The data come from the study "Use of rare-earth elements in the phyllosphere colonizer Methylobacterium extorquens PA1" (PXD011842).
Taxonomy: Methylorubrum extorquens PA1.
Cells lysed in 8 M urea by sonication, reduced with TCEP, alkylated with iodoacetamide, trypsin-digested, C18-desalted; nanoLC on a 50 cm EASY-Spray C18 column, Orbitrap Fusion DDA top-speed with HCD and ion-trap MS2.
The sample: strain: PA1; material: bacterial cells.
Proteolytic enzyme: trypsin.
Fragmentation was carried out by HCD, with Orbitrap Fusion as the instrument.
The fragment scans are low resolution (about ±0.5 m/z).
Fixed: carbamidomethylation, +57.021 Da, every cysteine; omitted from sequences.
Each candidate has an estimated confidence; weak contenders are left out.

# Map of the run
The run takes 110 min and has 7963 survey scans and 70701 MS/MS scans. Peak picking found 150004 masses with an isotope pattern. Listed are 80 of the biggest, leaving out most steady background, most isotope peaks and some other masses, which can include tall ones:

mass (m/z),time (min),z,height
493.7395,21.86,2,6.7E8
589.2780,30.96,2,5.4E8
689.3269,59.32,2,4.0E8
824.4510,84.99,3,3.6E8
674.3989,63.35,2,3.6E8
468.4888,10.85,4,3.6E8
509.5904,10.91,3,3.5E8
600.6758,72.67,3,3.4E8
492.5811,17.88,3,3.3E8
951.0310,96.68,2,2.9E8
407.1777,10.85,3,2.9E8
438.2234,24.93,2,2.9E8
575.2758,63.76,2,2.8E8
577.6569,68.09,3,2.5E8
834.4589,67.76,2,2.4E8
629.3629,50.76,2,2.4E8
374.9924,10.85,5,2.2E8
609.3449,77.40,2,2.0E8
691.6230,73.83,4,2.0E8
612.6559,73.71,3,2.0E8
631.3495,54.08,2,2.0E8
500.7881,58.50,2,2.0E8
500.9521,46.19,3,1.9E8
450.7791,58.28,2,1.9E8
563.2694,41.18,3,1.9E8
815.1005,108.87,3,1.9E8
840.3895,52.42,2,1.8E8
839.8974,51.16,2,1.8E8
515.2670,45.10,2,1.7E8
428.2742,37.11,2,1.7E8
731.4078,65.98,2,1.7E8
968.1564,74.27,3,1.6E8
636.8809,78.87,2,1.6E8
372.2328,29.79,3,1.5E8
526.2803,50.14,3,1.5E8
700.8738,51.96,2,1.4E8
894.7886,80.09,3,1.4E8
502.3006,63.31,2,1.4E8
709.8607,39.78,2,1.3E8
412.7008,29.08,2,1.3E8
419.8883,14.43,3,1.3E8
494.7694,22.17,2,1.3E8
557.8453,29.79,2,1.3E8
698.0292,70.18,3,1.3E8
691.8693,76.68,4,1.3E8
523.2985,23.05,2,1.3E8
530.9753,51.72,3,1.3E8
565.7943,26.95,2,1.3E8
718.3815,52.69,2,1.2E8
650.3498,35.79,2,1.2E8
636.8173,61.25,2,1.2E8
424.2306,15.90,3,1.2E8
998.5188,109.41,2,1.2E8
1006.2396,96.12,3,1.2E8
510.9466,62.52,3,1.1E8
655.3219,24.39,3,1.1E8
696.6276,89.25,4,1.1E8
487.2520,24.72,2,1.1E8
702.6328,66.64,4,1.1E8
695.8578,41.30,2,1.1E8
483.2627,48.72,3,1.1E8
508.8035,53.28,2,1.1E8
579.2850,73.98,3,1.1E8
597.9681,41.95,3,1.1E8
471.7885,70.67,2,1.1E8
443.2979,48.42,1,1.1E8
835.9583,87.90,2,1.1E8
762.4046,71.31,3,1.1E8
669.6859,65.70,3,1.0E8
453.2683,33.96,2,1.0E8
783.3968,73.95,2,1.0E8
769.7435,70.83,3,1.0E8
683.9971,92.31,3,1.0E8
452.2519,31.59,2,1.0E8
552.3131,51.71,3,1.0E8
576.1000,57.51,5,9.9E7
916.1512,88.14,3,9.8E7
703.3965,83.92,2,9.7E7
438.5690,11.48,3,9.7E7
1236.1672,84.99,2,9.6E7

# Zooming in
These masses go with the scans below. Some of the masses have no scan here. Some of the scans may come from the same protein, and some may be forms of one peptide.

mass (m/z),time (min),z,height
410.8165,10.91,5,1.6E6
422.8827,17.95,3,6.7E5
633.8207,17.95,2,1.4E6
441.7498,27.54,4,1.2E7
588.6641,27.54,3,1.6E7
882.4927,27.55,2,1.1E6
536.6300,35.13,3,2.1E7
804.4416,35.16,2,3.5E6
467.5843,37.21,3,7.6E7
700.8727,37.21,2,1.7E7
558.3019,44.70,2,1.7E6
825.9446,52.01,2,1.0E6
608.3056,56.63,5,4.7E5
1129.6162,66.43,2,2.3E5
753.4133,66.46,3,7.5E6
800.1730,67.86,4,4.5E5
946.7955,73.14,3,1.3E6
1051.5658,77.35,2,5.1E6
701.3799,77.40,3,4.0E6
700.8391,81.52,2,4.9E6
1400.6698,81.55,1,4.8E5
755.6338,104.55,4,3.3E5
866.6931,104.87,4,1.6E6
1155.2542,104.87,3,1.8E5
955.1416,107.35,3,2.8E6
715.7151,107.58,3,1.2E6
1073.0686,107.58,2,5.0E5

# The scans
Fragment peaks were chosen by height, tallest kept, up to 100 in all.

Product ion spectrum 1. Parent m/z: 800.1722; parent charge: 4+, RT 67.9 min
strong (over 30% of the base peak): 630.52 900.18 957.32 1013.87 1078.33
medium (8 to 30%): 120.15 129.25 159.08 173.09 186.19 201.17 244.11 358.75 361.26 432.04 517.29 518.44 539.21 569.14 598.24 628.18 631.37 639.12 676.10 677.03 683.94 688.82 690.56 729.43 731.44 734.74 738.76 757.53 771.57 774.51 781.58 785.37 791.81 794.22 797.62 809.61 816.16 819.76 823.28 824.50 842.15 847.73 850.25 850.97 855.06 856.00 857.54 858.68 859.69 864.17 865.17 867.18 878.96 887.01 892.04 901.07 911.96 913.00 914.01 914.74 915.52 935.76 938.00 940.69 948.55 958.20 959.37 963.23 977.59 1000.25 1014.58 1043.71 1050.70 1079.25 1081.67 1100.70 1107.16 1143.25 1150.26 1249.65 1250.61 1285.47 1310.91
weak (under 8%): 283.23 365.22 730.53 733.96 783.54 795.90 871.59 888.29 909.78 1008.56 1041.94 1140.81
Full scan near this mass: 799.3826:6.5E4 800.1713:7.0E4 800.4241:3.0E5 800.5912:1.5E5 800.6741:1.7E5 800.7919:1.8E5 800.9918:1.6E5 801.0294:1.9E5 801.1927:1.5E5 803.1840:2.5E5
Assignments:
y5	517.29
y6	630.52
y7	729.43
y7++	365.22
y8	857.54
y10	1043.71
y15++	785.37
y16++	842.15
b2	201.17
b16++	900.18
b17++	957.32
b18++	1013.87
b19++	1078.33
a2 or y3++	173.09
parent-H2O++++	795.90
y6 isotope	631.37
y7 isotope	730.53
Sequence: TVLEESRAEQRSELVANLEEGQVIDGVVK
Confidence: 99%

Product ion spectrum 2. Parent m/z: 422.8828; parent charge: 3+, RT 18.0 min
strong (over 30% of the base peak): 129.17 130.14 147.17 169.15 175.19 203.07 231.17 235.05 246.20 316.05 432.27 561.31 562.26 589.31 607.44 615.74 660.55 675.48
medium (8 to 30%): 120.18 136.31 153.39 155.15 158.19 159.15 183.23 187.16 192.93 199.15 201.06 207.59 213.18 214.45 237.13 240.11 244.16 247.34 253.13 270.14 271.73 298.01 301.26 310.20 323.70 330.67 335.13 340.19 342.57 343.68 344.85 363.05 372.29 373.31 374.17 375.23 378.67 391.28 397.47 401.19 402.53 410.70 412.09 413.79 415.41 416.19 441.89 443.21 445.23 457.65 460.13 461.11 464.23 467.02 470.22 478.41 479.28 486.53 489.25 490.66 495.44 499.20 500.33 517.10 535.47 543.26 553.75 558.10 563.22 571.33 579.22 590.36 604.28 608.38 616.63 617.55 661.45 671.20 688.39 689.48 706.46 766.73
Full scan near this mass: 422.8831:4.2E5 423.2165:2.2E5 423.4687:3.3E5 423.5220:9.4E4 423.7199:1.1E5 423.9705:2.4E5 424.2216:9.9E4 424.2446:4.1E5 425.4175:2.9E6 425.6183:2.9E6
Assignments:
y1	147.17
y2	246.20
y3	375.23
y4	432.27
y5	561.31
y6++	330.67
b2	235.05
b4	391.28
b6	607.44
b7	706.46
y1-H2O	129.17
y5-H2O	543.26
y5 isotope	562.26
Sequence: HPVGSEVEGEVK
Confidence: 99%

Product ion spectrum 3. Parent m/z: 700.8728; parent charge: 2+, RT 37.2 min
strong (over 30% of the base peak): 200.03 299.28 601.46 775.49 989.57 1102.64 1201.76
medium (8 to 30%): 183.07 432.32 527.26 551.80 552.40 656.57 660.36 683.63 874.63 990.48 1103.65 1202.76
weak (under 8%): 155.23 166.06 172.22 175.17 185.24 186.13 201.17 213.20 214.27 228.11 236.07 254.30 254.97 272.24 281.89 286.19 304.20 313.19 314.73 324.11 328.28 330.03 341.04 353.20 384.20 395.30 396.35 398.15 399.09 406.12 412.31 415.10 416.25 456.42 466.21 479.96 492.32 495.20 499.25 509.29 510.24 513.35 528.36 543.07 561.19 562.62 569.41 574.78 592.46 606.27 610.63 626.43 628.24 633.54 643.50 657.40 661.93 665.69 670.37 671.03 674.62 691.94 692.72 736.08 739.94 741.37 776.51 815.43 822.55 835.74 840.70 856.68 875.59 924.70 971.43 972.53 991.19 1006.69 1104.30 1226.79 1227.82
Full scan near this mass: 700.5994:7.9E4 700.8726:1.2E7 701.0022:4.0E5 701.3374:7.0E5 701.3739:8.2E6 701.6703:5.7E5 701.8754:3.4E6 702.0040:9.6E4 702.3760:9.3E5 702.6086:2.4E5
Assignments:
y1	175.17
y2	304.20
y3	432.32
y5	660.36
y6	775.49
y7	874.63
y8	989.57
y9	1102.64
y9++	551.80
y10	1201.76
y10++	601.46
b2	200.03
b3	299.28
b4	412.31
b5	527.26
b6	626.43
b7	741.37
b11	1226.79
y11-H2O++	656.57
b2-NH3	183.07
b4-NH3	395.30
b5-H2O	509.29
b5-NH3	510.24
a2	172.22
parent-H2O++	691.94
b4-NH3 isotope	396.35
b5 isotope	528.36
y6 isotope	776.51
y7 isotope	875.59
y8 isotope	990.48
y9 isotope	1103.65
y10 isotope	1202.76
b11 isotope	1227.82
Sequence: AQVLDVDVEKER
Confidence: 99%

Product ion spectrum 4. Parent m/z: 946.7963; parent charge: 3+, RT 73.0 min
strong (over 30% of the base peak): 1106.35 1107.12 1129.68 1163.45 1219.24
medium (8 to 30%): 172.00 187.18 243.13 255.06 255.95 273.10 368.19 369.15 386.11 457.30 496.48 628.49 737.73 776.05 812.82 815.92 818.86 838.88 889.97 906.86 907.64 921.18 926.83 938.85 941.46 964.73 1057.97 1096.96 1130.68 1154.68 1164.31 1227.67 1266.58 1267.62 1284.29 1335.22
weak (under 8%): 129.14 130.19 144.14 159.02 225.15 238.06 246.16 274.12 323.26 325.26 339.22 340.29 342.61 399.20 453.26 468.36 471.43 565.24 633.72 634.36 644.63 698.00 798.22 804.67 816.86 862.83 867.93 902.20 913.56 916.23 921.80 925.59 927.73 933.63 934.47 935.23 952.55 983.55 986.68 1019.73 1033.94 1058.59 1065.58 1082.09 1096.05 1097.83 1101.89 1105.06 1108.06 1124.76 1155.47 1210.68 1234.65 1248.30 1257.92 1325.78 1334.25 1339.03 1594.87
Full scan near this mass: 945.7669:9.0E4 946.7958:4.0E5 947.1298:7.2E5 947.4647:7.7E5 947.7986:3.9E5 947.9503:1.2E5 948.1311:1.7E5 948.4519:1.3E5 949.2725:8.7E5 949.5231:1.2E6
Assignments:
y2	246.16
y11	1129.68
y12	1266.58
y12++	633.72
y13++	698.00
y15	1594.87
y17++	906.86
y18++	964.73
y19++	1057.97
y20++	1106.35
y20+++	737.73
y21++	1163.45
y21+++	776.05
y24++	1334.25
y24+++	889.97
b1	172.00
b2	273.10
b3	386.11
y1-H2O	129.14
y20-H2O++	1096.96
b2-H2O	255.06
b3-H2O	368.19
immonium W	159.02
y11 isotope	1130.68
y12 isotope	1267.62
Sequence: (+43.01)-QTLQNPWDAFAEKHPVGSEVEGEVK
Confidence: 90%

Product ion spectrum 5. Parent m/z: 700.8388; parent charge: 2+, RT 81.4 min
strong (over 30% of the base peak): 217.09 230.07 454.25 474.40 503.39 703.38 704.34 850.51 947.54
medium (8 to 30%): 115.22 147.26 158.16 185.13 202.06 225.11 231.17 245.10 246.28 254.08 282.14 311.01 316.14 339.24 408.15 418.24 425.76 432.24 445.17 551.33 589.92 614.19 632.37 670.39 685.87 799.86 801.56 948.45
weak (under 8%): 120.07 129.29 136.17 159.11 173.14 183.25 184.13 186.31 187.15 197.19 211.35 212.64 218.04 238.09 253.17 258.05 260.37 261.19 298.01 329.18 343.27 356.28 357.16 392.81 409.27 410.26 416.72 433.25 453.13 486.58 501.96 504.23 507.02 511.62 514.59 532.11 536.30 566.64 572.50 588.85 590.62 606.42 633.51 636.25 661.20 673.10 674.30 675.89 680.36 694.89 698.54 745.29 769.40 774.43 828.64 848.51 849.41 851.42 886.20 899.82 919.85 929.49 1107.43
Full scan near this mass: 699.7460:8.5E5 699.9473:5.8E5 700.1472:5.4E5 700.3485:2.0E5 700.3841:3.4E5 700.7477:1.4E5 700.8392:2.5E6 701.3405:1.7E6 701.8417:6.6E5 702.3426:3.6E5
Assignments:
y1	147.26
y2	246.28
y4	432.24
y5	503.39
y6	632.37
y7	703.38
y8	850.51
y8++	425.76
y9	947.54
y9++	474.40
y12++	588.85
b2	225.11
b3	282.14
b4	339.24
b5	454.25
b6	551.33
b8	769.40
y9-H2O	929.49
b7-H2O	680.36
a2	197.19
a3	254.08
a7	670.39
immonium F	120.07
y4 isotope	433.25
y5 isotope	504.23
y6 isotope	633.51
y7 isotope	704.34
y8 isotope	851.42
y9 isotope	948.45
Sequence: (-17.03)-QLGGDPFAEAGEVK
Confidence: 99%

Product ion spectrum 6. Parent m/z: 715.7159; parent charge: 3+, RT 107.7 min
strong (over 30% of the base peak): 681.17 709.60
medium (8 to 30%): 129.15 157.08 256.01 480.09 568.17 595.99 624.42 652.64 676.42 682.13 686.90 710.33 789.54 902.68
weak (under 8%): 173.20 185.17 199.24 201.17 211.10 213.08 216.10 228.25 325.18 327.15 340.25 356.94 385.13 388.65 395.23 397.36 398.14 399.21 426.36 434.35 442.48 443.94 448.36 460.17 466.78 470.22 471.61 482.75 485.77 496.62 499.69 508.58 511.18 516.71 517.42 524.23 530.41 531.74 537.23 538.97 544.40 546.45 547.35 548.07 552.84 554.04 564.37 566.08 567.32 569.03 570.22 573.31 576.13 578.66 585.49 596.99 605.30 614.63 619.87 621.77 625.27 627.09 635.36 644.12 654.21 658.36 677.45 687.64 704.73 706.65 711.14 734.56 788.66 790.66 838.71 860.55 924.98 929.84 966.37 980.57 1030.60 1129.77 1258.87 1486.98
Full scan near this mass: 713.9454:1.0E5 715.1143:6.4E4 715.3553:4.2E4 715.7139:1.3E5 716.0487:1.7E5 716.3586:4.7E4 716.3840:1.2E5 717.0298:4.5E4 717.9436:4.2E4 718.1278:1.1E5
Assignments:
y4	448.36
y5	547.35
y6	676.42
y7	789.54
y8	902.68
y9	1030.60
y10	1129.77
y11	1258.87
y13	1486.98
b1	157.08
b2	256.01
y6-H2O	658.36
a1 or y1-H2O	129.15
parent-H2O+++	709.60
y6 isotope	677.45
y7 isotope	790.66
Sequence: (+43.01)-IVSTSQEVEVQILEVDSVK
Confidence: 90%

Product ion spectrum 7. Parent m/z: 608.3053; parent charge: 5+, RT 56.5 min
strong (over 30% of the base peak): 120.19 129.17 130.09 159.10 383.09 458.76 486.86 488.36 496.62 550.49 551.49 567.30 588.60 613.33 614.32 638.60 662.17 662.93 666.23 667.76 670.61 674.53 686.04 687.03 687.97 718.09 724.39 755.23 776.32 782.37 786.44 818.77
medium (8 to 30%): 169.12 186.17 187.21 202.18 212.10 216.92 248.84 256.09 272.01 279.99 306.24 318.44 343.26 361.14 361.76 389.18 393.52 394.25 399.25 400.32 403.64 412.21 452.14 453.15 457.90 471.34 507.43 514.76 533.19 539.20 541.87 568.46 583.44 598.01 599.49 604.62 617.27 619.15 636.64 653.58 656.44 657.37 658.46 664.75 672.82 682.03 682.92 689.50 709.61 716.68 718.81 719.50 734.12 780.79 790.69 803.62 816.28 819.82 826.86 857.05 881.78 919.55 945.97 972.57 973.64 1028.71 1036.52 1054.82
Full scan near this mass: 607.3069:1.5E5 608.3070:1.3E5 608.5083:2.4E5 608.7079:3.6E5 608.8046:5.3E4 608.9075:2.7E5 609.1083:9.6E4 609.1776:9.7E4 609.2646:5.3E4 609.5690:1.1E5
Assignments:
y3	389.18
y4	488.36
y5	617.27
y6	674.53
y7	803.62
y14++	755.23
y17+++	613.33
y18+++	662.17
y20+++	724.39
b3	343.26
y1-H2O	129.17
b2-H2O	212.10
b4-H2O	453.15
b9-H2O	1036.52
a2	202.18
b4 or y4-NH3	471.34
y19+++ or y13++	686.04
y21+++ or y7-NH3	786.44
y15++ or y22+++	818.77
immonium F	120.19
immonium W	159.10
Sequence: QTLQNPWDAFAEKHPVGSEVEGEVKNK
Confidence: 95%

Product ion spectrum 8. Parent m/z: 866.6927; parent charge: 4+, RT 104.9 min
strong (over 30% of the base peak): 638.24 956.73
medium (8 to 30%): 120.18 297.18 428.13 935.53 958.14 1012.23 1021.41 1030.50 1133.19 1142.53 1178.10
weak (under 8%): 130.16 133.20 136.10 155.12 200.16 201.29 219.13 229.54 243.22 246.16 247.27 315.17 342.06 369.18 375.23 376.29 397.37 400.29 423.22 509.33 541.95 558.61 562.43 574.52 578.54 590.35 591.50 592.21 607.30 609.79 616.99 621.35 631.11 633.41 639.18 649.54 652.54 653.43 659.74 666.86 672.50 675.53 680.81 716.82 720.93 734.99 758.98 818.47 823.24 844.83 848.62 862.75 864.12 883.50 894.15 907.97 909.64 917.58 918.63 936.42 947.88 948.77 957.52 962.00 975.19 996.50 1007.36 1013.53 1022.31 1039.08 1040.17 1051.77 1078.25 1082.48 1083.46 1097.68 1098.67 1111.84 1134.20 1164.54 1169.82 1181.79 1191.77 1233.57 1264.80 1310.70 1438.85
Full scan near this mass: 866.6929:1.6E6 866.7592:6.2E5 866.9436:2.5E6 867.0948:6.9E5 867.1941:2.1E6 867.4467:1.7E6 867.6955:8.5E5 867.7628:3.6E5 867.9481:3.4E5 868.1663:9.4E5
Assignments:
y4	562.43
y8	996.50
y16++	907.97
y17++	956.73
y17+++	638.24
y18++	1021.41
y20++	1142.53
y21++	1191.77
b3	315.17
b4	428.13
b9	935.53
b10	1082.48
b12	1310.70
y18-H2O++	1012.23
y20-H2O++	1133.19
b3-H2O	297.18
b11-NH3	1164.54
immonium F	120.18
immonium Y	136.10
b9 isotope	936.42
b10 isotope	1083.46
Sequence: VTNITDYGAFVELEPGIEGLIHVSEMSWTKK
Confidence: 99%

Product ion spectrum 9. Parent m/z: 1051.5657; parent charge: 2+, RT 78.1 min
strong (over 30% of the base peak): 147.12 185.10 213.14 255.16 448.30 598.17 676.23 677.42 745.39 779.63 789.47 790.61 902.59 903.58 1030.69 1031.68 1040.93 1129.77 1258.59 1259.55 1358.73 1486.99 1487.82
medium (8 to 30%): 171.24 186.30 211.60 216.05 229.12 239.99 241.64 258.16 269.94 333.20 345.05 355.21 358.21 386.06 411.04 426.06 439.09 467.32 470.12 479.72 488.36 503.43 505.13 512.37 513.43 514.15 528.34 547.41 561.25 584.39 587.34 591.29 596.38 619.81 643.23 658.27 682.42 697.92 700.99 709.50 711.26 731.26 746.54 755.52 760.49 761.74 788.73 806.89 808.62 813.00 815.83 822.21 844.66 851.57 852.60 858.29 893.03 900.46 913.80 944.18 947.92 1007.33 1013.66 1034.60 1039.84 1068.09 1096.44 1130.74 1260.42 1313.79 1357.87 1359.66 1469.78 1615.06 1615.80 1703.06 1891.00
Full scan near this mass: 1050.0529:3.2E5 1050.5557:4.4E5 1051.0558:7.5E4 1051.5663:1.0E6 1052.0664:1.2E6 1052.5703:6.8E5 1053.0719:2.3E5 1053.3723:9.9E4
Compared with scan 6, the neutral mass is about 43.01 Da lighter. Recurring here: that scan's y5, y6, y7, y8, y9, y10, y11 and y13. Moved by the same mass: that scan's b2 to 213.14.
Assignments:
y1	147.12
y3	333.20
y4	448.30
y5	547.41
y6	676.23
y7	789.47
y8	902.59
y9	1030.69
y10	1129.77
y11	1258.59
y12	1357.87
y13	1486.99
y14	1615.06
y15++	851.57
b2	213.14
b5	488.36
b7	745.39
b8	844.66
b12	1313.79
y2-NH3	229.12
y6-H2O	658.27
y9-NH3	1013.66
y13-NH3	1469.78
a2	185.10
y6 isotope	677.42
y7 isotope	790.61
y9 isotope	1031.68
y10 isotope	1130.74
y13 isotope	1487.82
Sequence: IVSTSQEVEVQILEVDSVK
Confidence: 99%

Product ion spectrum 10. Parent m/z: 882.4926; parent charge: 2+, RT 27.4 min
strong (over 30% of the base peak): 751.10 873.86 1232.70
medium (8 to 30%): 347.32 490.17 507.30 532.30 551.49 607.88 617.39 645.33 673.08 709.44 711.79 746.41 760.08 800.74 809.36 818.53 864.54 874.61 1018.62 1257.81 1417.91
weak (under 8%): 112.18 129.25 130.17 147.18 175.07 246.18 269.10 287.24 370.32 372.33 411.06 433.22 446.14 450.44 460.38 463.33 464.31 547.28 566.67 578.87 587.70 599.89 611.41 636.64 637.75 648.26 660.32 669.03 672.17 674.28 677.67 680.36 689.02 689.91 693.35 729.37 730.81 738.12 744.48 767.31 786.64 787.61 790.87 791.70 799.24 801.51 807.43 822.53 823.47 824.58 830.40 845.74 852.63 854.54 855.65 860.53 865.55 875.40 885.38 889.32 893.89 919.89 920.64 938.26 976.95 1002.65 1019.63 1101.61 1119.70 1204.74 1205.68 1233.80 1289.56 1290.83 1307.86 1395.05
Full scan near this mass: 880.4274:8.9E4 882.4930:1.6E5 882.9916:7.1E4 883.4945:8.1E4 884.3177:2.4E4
Assignments:
y1	147.18
y2	246.18
y3	347.32
y5	532.30
y6	645.33
y7	746.41
y12	1257.81
b3	370.32
b4	507.30
b9	1018.62
b10	1119.70
b11	1232.70
b13	1417.91
b13++	709.44
b14++	760.08
y7-NH3	729.37
b4-NH3	490.17
b10-H2O	1101.61
b10-H2O++	551.49
b14-H2O++	751.10
parent-H2O++	873.86
b9 isotope	1019.63
b11 isotope	1233.80
Sequence: RVNHPSEVVTIGQTVK
Confidence: 99%

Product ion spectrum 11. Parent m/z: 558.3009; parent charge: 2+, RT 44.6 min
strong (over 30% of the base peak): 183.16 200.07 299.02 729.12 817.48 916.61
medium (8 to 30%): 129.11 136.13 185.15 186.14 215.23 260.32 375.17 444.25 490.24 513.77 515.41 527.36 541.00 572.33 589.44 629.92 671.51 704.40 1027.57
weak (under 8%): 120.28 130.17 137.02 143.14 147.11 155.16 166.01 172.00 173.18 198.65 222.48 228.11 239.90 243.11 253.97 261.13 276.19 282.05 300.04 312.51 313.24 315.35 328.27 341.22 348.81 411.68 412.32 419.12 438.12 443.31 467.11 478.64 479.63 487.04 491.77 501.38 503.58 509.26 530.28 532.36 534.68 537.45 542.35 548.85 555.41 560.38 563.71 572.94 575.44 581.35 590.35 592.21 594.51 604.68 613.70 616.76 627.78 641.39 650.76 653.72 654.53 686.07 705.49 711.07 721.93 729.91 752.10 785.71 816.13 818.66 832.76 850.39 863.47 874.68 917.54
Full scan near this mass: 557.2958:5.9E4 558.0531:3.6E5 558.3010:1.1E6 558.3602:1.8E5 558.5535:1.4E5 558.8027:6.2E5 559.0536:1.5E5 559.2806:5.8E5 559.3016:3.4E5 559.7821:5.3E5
Relative to scan 3, the neutral mass is about 285.14 Da lighter. Recurring here: that scan's b2, b3, b4 and b5. Shifted by that mass: scan 3's y3 to 147.11 (y1 here), y5 to 375.17 (y3 here), y6 to 490.24 (y4 here), y7 to 589.44 (y5 here), y8 to 704.40 (y6 here).
Assignments:
y1	147.11
y2	276.19
y3	375.17
y4	490.24
y5	589.44
y6	704.40
y7	817.48
y8	916.61
b2	200.07
b3	299.02
b4	412.32
b5	527.36
y1-H2O	129.11
y5-NH3	572.33
y9-NH3	1027.57
b2-NH3	183.16
b5-H2O	509.26
y5 isotope	590.35
y6 isotope	705.49
y7 isotope	818.66
y8 isotope	917.54
Sequence: AQVLDVDVEK
Confidence: 99%

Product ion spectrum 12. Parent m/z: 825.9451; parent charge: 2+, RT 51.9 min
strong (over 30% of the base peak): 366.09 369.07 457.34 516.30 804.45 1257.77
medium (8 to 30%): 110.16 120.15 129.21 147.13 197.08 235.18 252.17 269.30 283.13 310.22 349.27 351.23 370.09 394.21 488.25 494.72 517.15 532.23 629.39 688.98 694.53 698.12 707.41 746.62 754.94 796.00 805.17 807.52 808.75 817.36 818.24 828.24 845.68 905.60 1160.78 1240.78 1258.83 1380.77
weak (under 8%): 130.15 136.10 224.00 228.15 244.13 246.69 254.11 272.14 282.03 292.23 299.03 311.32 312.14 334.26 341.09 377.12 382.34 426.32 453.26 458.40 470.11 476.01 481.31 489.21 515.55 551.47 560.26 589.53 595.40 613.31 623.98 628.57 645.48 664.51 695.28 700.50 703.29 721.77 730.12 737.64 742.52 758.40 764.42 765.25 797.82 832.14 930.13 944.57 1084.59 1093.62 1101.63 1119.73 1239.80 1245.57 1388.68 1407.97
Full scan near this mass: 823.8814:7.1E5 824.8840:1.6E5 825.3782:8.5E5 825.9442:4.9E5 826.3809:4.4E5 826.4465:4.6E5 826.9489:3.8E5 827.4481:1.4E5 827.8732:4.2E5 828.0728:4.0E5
Relative to scan 10, this peptide measures about 113.10 Da lighter. The peaks in common include that scan's y1, y5, y6, y7 and y12. Shifted by that mass: that scan's b4 to 394.21 (b3 here), b9 to 905.60 (b8 here), b11 to 1119.73 (b10 here).
Assignments:
y1	147.13
y5	532.23
y6	645.48
y7	746.62
y8	845.68
y9	944.57
y11	1160.78
y12	1257.77
y12++	629.39
y13++	698.12
y14++	754.94
b3	394.21
b6	707.41
b8	905.60
b10	1119.73
y1-H2O	129.21
y2-H2O	228.15
y4-H2O	457.34
y6-NH3	628.57
y12-H2O	1239.80
y12-NH3	1240.78
b3-NH3	377.12
b5-H2O	560.26
b10-H2O	1101.63
b13-NH3	1388.68
a3	366.09
parent-H2O++	817.36
immonium H	110.16
y12 isotope	1258.83
Sequence: (+43.01)-VNHPSEVVTIGQTVK
Confidence: 75%
Lower-ranked matches: something unlisted [25%]

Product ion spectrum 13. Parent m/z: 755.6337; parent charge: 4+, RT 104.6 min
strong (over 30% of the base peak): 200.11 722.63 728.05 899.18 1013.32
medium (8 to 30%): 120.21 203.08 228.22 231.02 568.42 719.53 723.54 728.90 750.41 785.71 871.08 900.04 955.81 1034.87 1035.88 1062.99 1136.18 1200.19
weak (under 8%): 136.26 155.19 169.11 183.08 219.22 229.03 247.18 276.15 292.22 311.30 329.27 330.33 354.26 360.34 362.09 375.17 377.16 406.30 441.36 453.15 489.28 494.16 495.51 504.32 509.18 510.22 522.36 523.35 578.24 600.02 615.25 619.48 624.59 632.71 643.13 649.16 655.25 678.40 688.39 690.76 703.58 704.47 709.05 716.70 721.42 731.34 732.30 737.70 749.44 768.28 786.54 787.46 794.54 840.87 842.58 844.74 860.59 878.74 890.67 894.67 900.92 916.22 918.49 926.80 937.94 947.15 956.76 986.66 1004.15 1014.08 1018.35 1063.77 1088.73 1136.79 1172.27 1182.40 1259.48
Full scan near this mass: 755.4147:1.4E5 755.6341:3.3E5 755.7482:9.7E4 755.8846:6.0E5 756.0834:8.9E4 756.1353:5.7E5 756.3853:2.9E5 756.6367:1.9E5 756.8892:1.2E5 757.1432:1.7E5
Assignments:
y5	719.53
y12++	728.05
y13++	785.71
y16++	899.18
y17++	955.81
y18++	1013.32
y19++	1062.99
y20++	1136.18
y22++	1200.19
b2	228.22
b3	329.27
b6	678.40
b7	749.44
a2	200.11
y8 or b20-NH3++	1034.87
immonium F	120.21
immonium Y	136.26
Sequence: NITEYGAFVDLGGIDGLLHVTDMAWRR
Confidence: 99%

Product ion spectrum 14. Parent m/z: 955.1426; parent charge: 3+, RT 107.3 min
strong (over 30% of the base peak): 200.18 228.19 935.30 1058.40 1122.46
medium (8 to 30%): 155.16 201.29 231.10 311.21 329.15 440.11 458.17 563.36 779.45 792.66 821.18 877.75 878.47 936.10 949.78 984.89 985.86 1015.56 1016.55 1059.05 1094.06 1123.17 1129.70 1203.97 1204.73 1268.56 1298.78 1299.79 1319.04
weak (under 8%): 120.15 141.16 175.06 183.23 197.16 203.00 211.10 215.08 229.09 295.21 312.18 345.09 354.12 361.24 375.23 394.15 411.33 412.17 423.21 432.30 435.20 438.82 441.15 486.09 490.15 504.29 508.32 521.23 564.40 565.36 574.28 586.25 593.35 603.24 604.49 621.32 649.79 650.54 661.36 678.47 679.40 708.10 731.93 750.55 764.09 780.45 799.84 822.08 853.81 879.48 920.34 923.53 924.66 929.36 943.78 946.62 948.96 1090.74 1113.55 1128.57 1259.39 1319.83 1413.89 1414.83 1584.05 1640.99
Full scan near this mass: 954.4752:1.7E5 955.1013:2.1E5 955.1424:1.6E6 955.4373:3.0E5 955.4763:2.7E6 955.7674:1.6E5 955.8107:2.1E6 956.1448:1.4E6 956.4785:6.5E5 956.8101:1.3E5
Compared with scan 13, the neutral mass is about 156.10 Da lighter. Recurring here: that scan's b2 and b3. Moved by the same mass, divided by the ion's charge: scan 13's y5 to 563.36 (y4 here), y16++ to 821.18 (y15++ here), y17++ to 877.75 (y16++ here), y18++ to 935.30 (y17++ here), y20++ to 1058.40 (y19++ here).
Assignments:
y2	361.24
y3	432.30
y4	563.36
y6	779.45
y7	878.47
y8	1015.56
y8++	508.32
y9	1128.57
y11	1298.78
y12	1413.89
y13++	764.09
y14++	792.66
y15	1640.99
y15++	821.18
y16++	877.75
y17++	935.30
y19++	1058.40
y21++	1122.46
y22++	1203.97
y23++	1268.56
y24++	1319.04
b2	228.19
b3	329.15
b4	458.17
b5	621.32
b3-H2O	311.21
a2	200.18
a5	593.35
y18++ or b19-H2O++	984.89
y20++ or b21++	1094.06
immonium F	120.15
y4 isotope	564.40
y6 isotope	780.45
y8 isotope	1016.55
y11 isotope	1299.79
y12 isotope	1414.83
Sequence: NITEYGAFVDLGGIDGLLHVTDMAWR
Confidence: 99%

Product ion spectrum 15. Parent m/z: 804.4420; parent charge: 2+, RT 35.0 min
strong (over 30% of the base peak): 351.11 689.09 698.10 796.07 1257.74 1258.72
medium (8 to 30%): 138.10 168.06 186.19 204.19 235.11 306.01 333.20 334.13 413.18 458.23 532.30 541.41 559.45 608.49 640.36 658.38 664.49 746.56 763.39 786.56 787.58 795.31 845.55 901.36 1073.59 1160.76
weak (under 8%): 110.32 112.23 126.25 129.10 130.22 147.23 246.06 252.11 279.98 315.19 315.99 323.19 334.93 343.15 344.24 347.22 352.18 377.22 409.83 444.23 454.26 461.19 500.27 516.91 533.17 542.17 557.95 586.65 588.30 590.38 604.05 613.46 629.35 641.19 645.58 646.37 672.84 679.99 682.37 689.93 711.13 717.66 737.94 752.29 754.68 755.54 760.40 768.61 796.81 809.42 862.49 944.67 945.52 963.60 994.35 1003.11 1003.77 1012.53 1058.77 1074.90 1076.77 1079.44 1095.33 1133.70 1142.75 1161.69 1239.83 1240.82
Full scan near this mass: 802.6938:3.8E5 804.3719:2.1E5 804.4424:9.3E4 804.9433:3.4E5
Relative to scan 10, the neutral mass is about 156.10 Da lighter. Shared peaks include scan 10's y1, y2, y3, y5, y6, y7 and y12. Shifted by that mass: that scan's b4 to 351.11 (b3 here), b9 to 862.49 (b8 here), b10 to 963.60 (b9 here), b11 to 1076.77 (b10 here).
Assignments:
y1	147.23
y2	246.06
y3	347.22
y5	532.30
y6	645.58
y7	746.56
y8	845.55
y9	944.67
y10	1073.59
y11	1160.76
y12	1257.74
y13++	698.10
b3	351.11
b6	664.49
b7	763.39
b8	862.49
b9	963.60
b10	1076.77
b11	1133.70
y1-H2O	129.10
y4-NH3	458.23
y11-H2O	1142.75
y13-H2O++	689.09
b3-H2O	333.20
a2	186.19
a3	323.19
parent-H2O++	795.31
b3 isotope	352.18
y5 isotope	533.17
y11 isotope	1161.69
y12 isotope	1258.72
Sequence: VNHPSEVVTIGQTVK
Confidence: 99%

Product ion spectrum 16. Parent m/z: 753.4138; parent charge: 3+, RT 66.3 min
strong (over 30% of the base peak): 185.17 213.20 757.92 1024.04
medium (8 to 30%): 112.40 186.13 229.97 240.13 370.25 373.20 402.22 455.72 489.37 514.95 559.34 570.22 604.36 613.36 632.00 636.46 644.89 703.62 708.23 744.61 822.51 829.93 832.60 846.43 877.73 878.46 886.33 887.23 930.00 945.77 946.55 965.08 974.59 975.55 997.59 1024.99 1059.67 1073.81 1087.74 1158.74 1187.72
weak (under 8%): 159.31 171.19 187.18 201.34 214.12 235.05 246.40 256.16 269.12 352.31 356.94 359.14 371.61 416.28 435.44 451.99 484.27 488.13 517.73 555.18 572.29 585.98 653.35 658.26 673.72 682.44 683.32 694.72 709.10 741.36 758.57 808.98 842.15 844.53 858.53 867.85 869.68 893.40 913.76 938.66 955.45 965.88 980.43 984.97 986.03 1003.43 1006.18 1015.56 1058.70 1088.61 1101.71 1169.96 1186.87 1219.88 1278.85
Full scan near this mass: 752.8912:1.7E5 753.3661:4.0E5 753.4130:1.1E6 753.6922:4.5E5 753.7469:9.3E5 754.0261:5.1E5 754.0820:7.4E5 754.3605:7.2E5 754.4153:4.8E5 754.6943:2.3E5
Relative to scan 9, this peptide measures about 156.10 Da heavier. Shared peaks include that scan's b2 and b8. Shifted by that mass: scan 9's y3 to 489.37 (y4 here), y4 to 604.36 (y5 here), y5 to 703.62 (y6 here), y6 to 832.60 (y7 here), y7 to 945.77 (y8 here).
Assignments:
y3	402.22
y4	489.37
y5	604.36
y6	703.62
y7	832.60
y8	945.77
y9	1058.70
y10	1186.87
y12++	708.23
y13++	757.92
y15++	886.33
y16++	930.00
y17++	980.43
b2	213.20
b8	844.53
a2	185.17
Sequence: IVSTSQEVEVQILEVDSVKR
Confidence: 99%

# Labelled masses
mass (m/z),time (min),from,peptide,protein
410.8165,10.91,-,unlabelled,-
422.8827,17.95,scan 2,HPVGSEVEGEVK,rpsA
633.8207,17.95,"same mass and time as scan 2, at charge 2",HPVGSEVEGEVK,rpsA
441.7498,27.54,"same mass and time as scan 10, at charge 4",RVNHPSEVVTIGQTVK,rpsA
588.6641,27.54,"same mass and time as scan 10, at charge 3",RVNHPSEVVTIGQTVK,rpsA
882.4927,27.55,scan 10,RVNHPSEVVTIGQTVK,rpsA
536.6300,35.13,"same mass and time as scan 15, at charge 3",VNHPSEVVTIGQTVK,rpsA
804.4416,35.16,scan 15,VNHPSEVVTIGQTVK,rpsA
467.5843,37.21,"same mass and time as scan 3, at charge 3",AQVLDVDVEKER,rpsA
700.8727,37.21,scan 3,AQVLDVDVEKER,rpsA
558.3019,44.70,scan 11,AQVLDVDVEK,rpsA
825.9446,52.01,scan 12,(+43.01)-VNHPSEVVTIGQTVK (uncertain),"rpsA, if the peptide is right"
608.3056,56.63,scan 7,QTLQNPWDAFAEKHPVGSEVEGEVKNK,rpsA
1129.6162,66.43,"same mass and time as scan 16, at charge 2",IVSTSQEVEVQILEVDSVKR,rpsA
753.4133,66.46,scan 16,IVSTSQEVEVQILEVDSVKR,rpsA
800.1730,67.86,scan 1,TVLEESRAEQRSELVANLEEGQVIDGVVK,rpsA
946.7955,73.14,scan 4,(+43.01)-QTLQNPWDAFAEKHPVGSEVEGEVK,rpsA
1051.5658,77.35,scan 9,IVSTSQEVEVQILEVDSVK,rpsA
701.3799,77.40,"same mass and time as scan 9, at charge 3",IVSTSQEVEVQILEVDSVK,rpsA
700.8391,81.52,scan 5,(-17.03)-QLGGDPFAEAGEVK,rpsA
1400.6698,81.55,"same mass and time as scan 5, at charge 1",(-17.03)-QLGGDPFAEAGEVK,rpsA
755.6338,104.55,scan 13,NITEYGAFVDLGGIDGLLHVTDMAWRR,rpsA
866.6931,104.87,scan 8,VTNITDYGAFVELEPGIEGLIHVSEMSWTKK,rpsA
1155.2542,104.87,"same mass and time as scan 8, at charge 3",VTNITDYGAFVELEPGIEGLIHVSEMSWTKK,rpsA
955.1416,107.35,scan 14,NITEYGAFVDLGGIDGLLHVTDMAWR,rpsA
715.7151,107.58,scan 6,(+43.01)-IVSTSQEVEVQILEVDSVK,rpsA
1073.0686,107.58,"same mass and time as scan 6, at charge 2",(+43.01)-IVSTSQEVEVQILEVDSVK,rpsA

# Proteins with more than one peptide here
- Scans 1, 2, 3, 4, 5, 6, 7, 8, 9, 10, 11, 13, 14, 15 and 16: 14 peptides of 30S ribosomal protein S1 (rpsA, A0A1S1P200, Methylorubrum extorquens). These scans cover residues 182-252, 294-324, 331-350, 358-384, 427-438 and 445-458 of its 570 residues. Scan 12 may belong here too.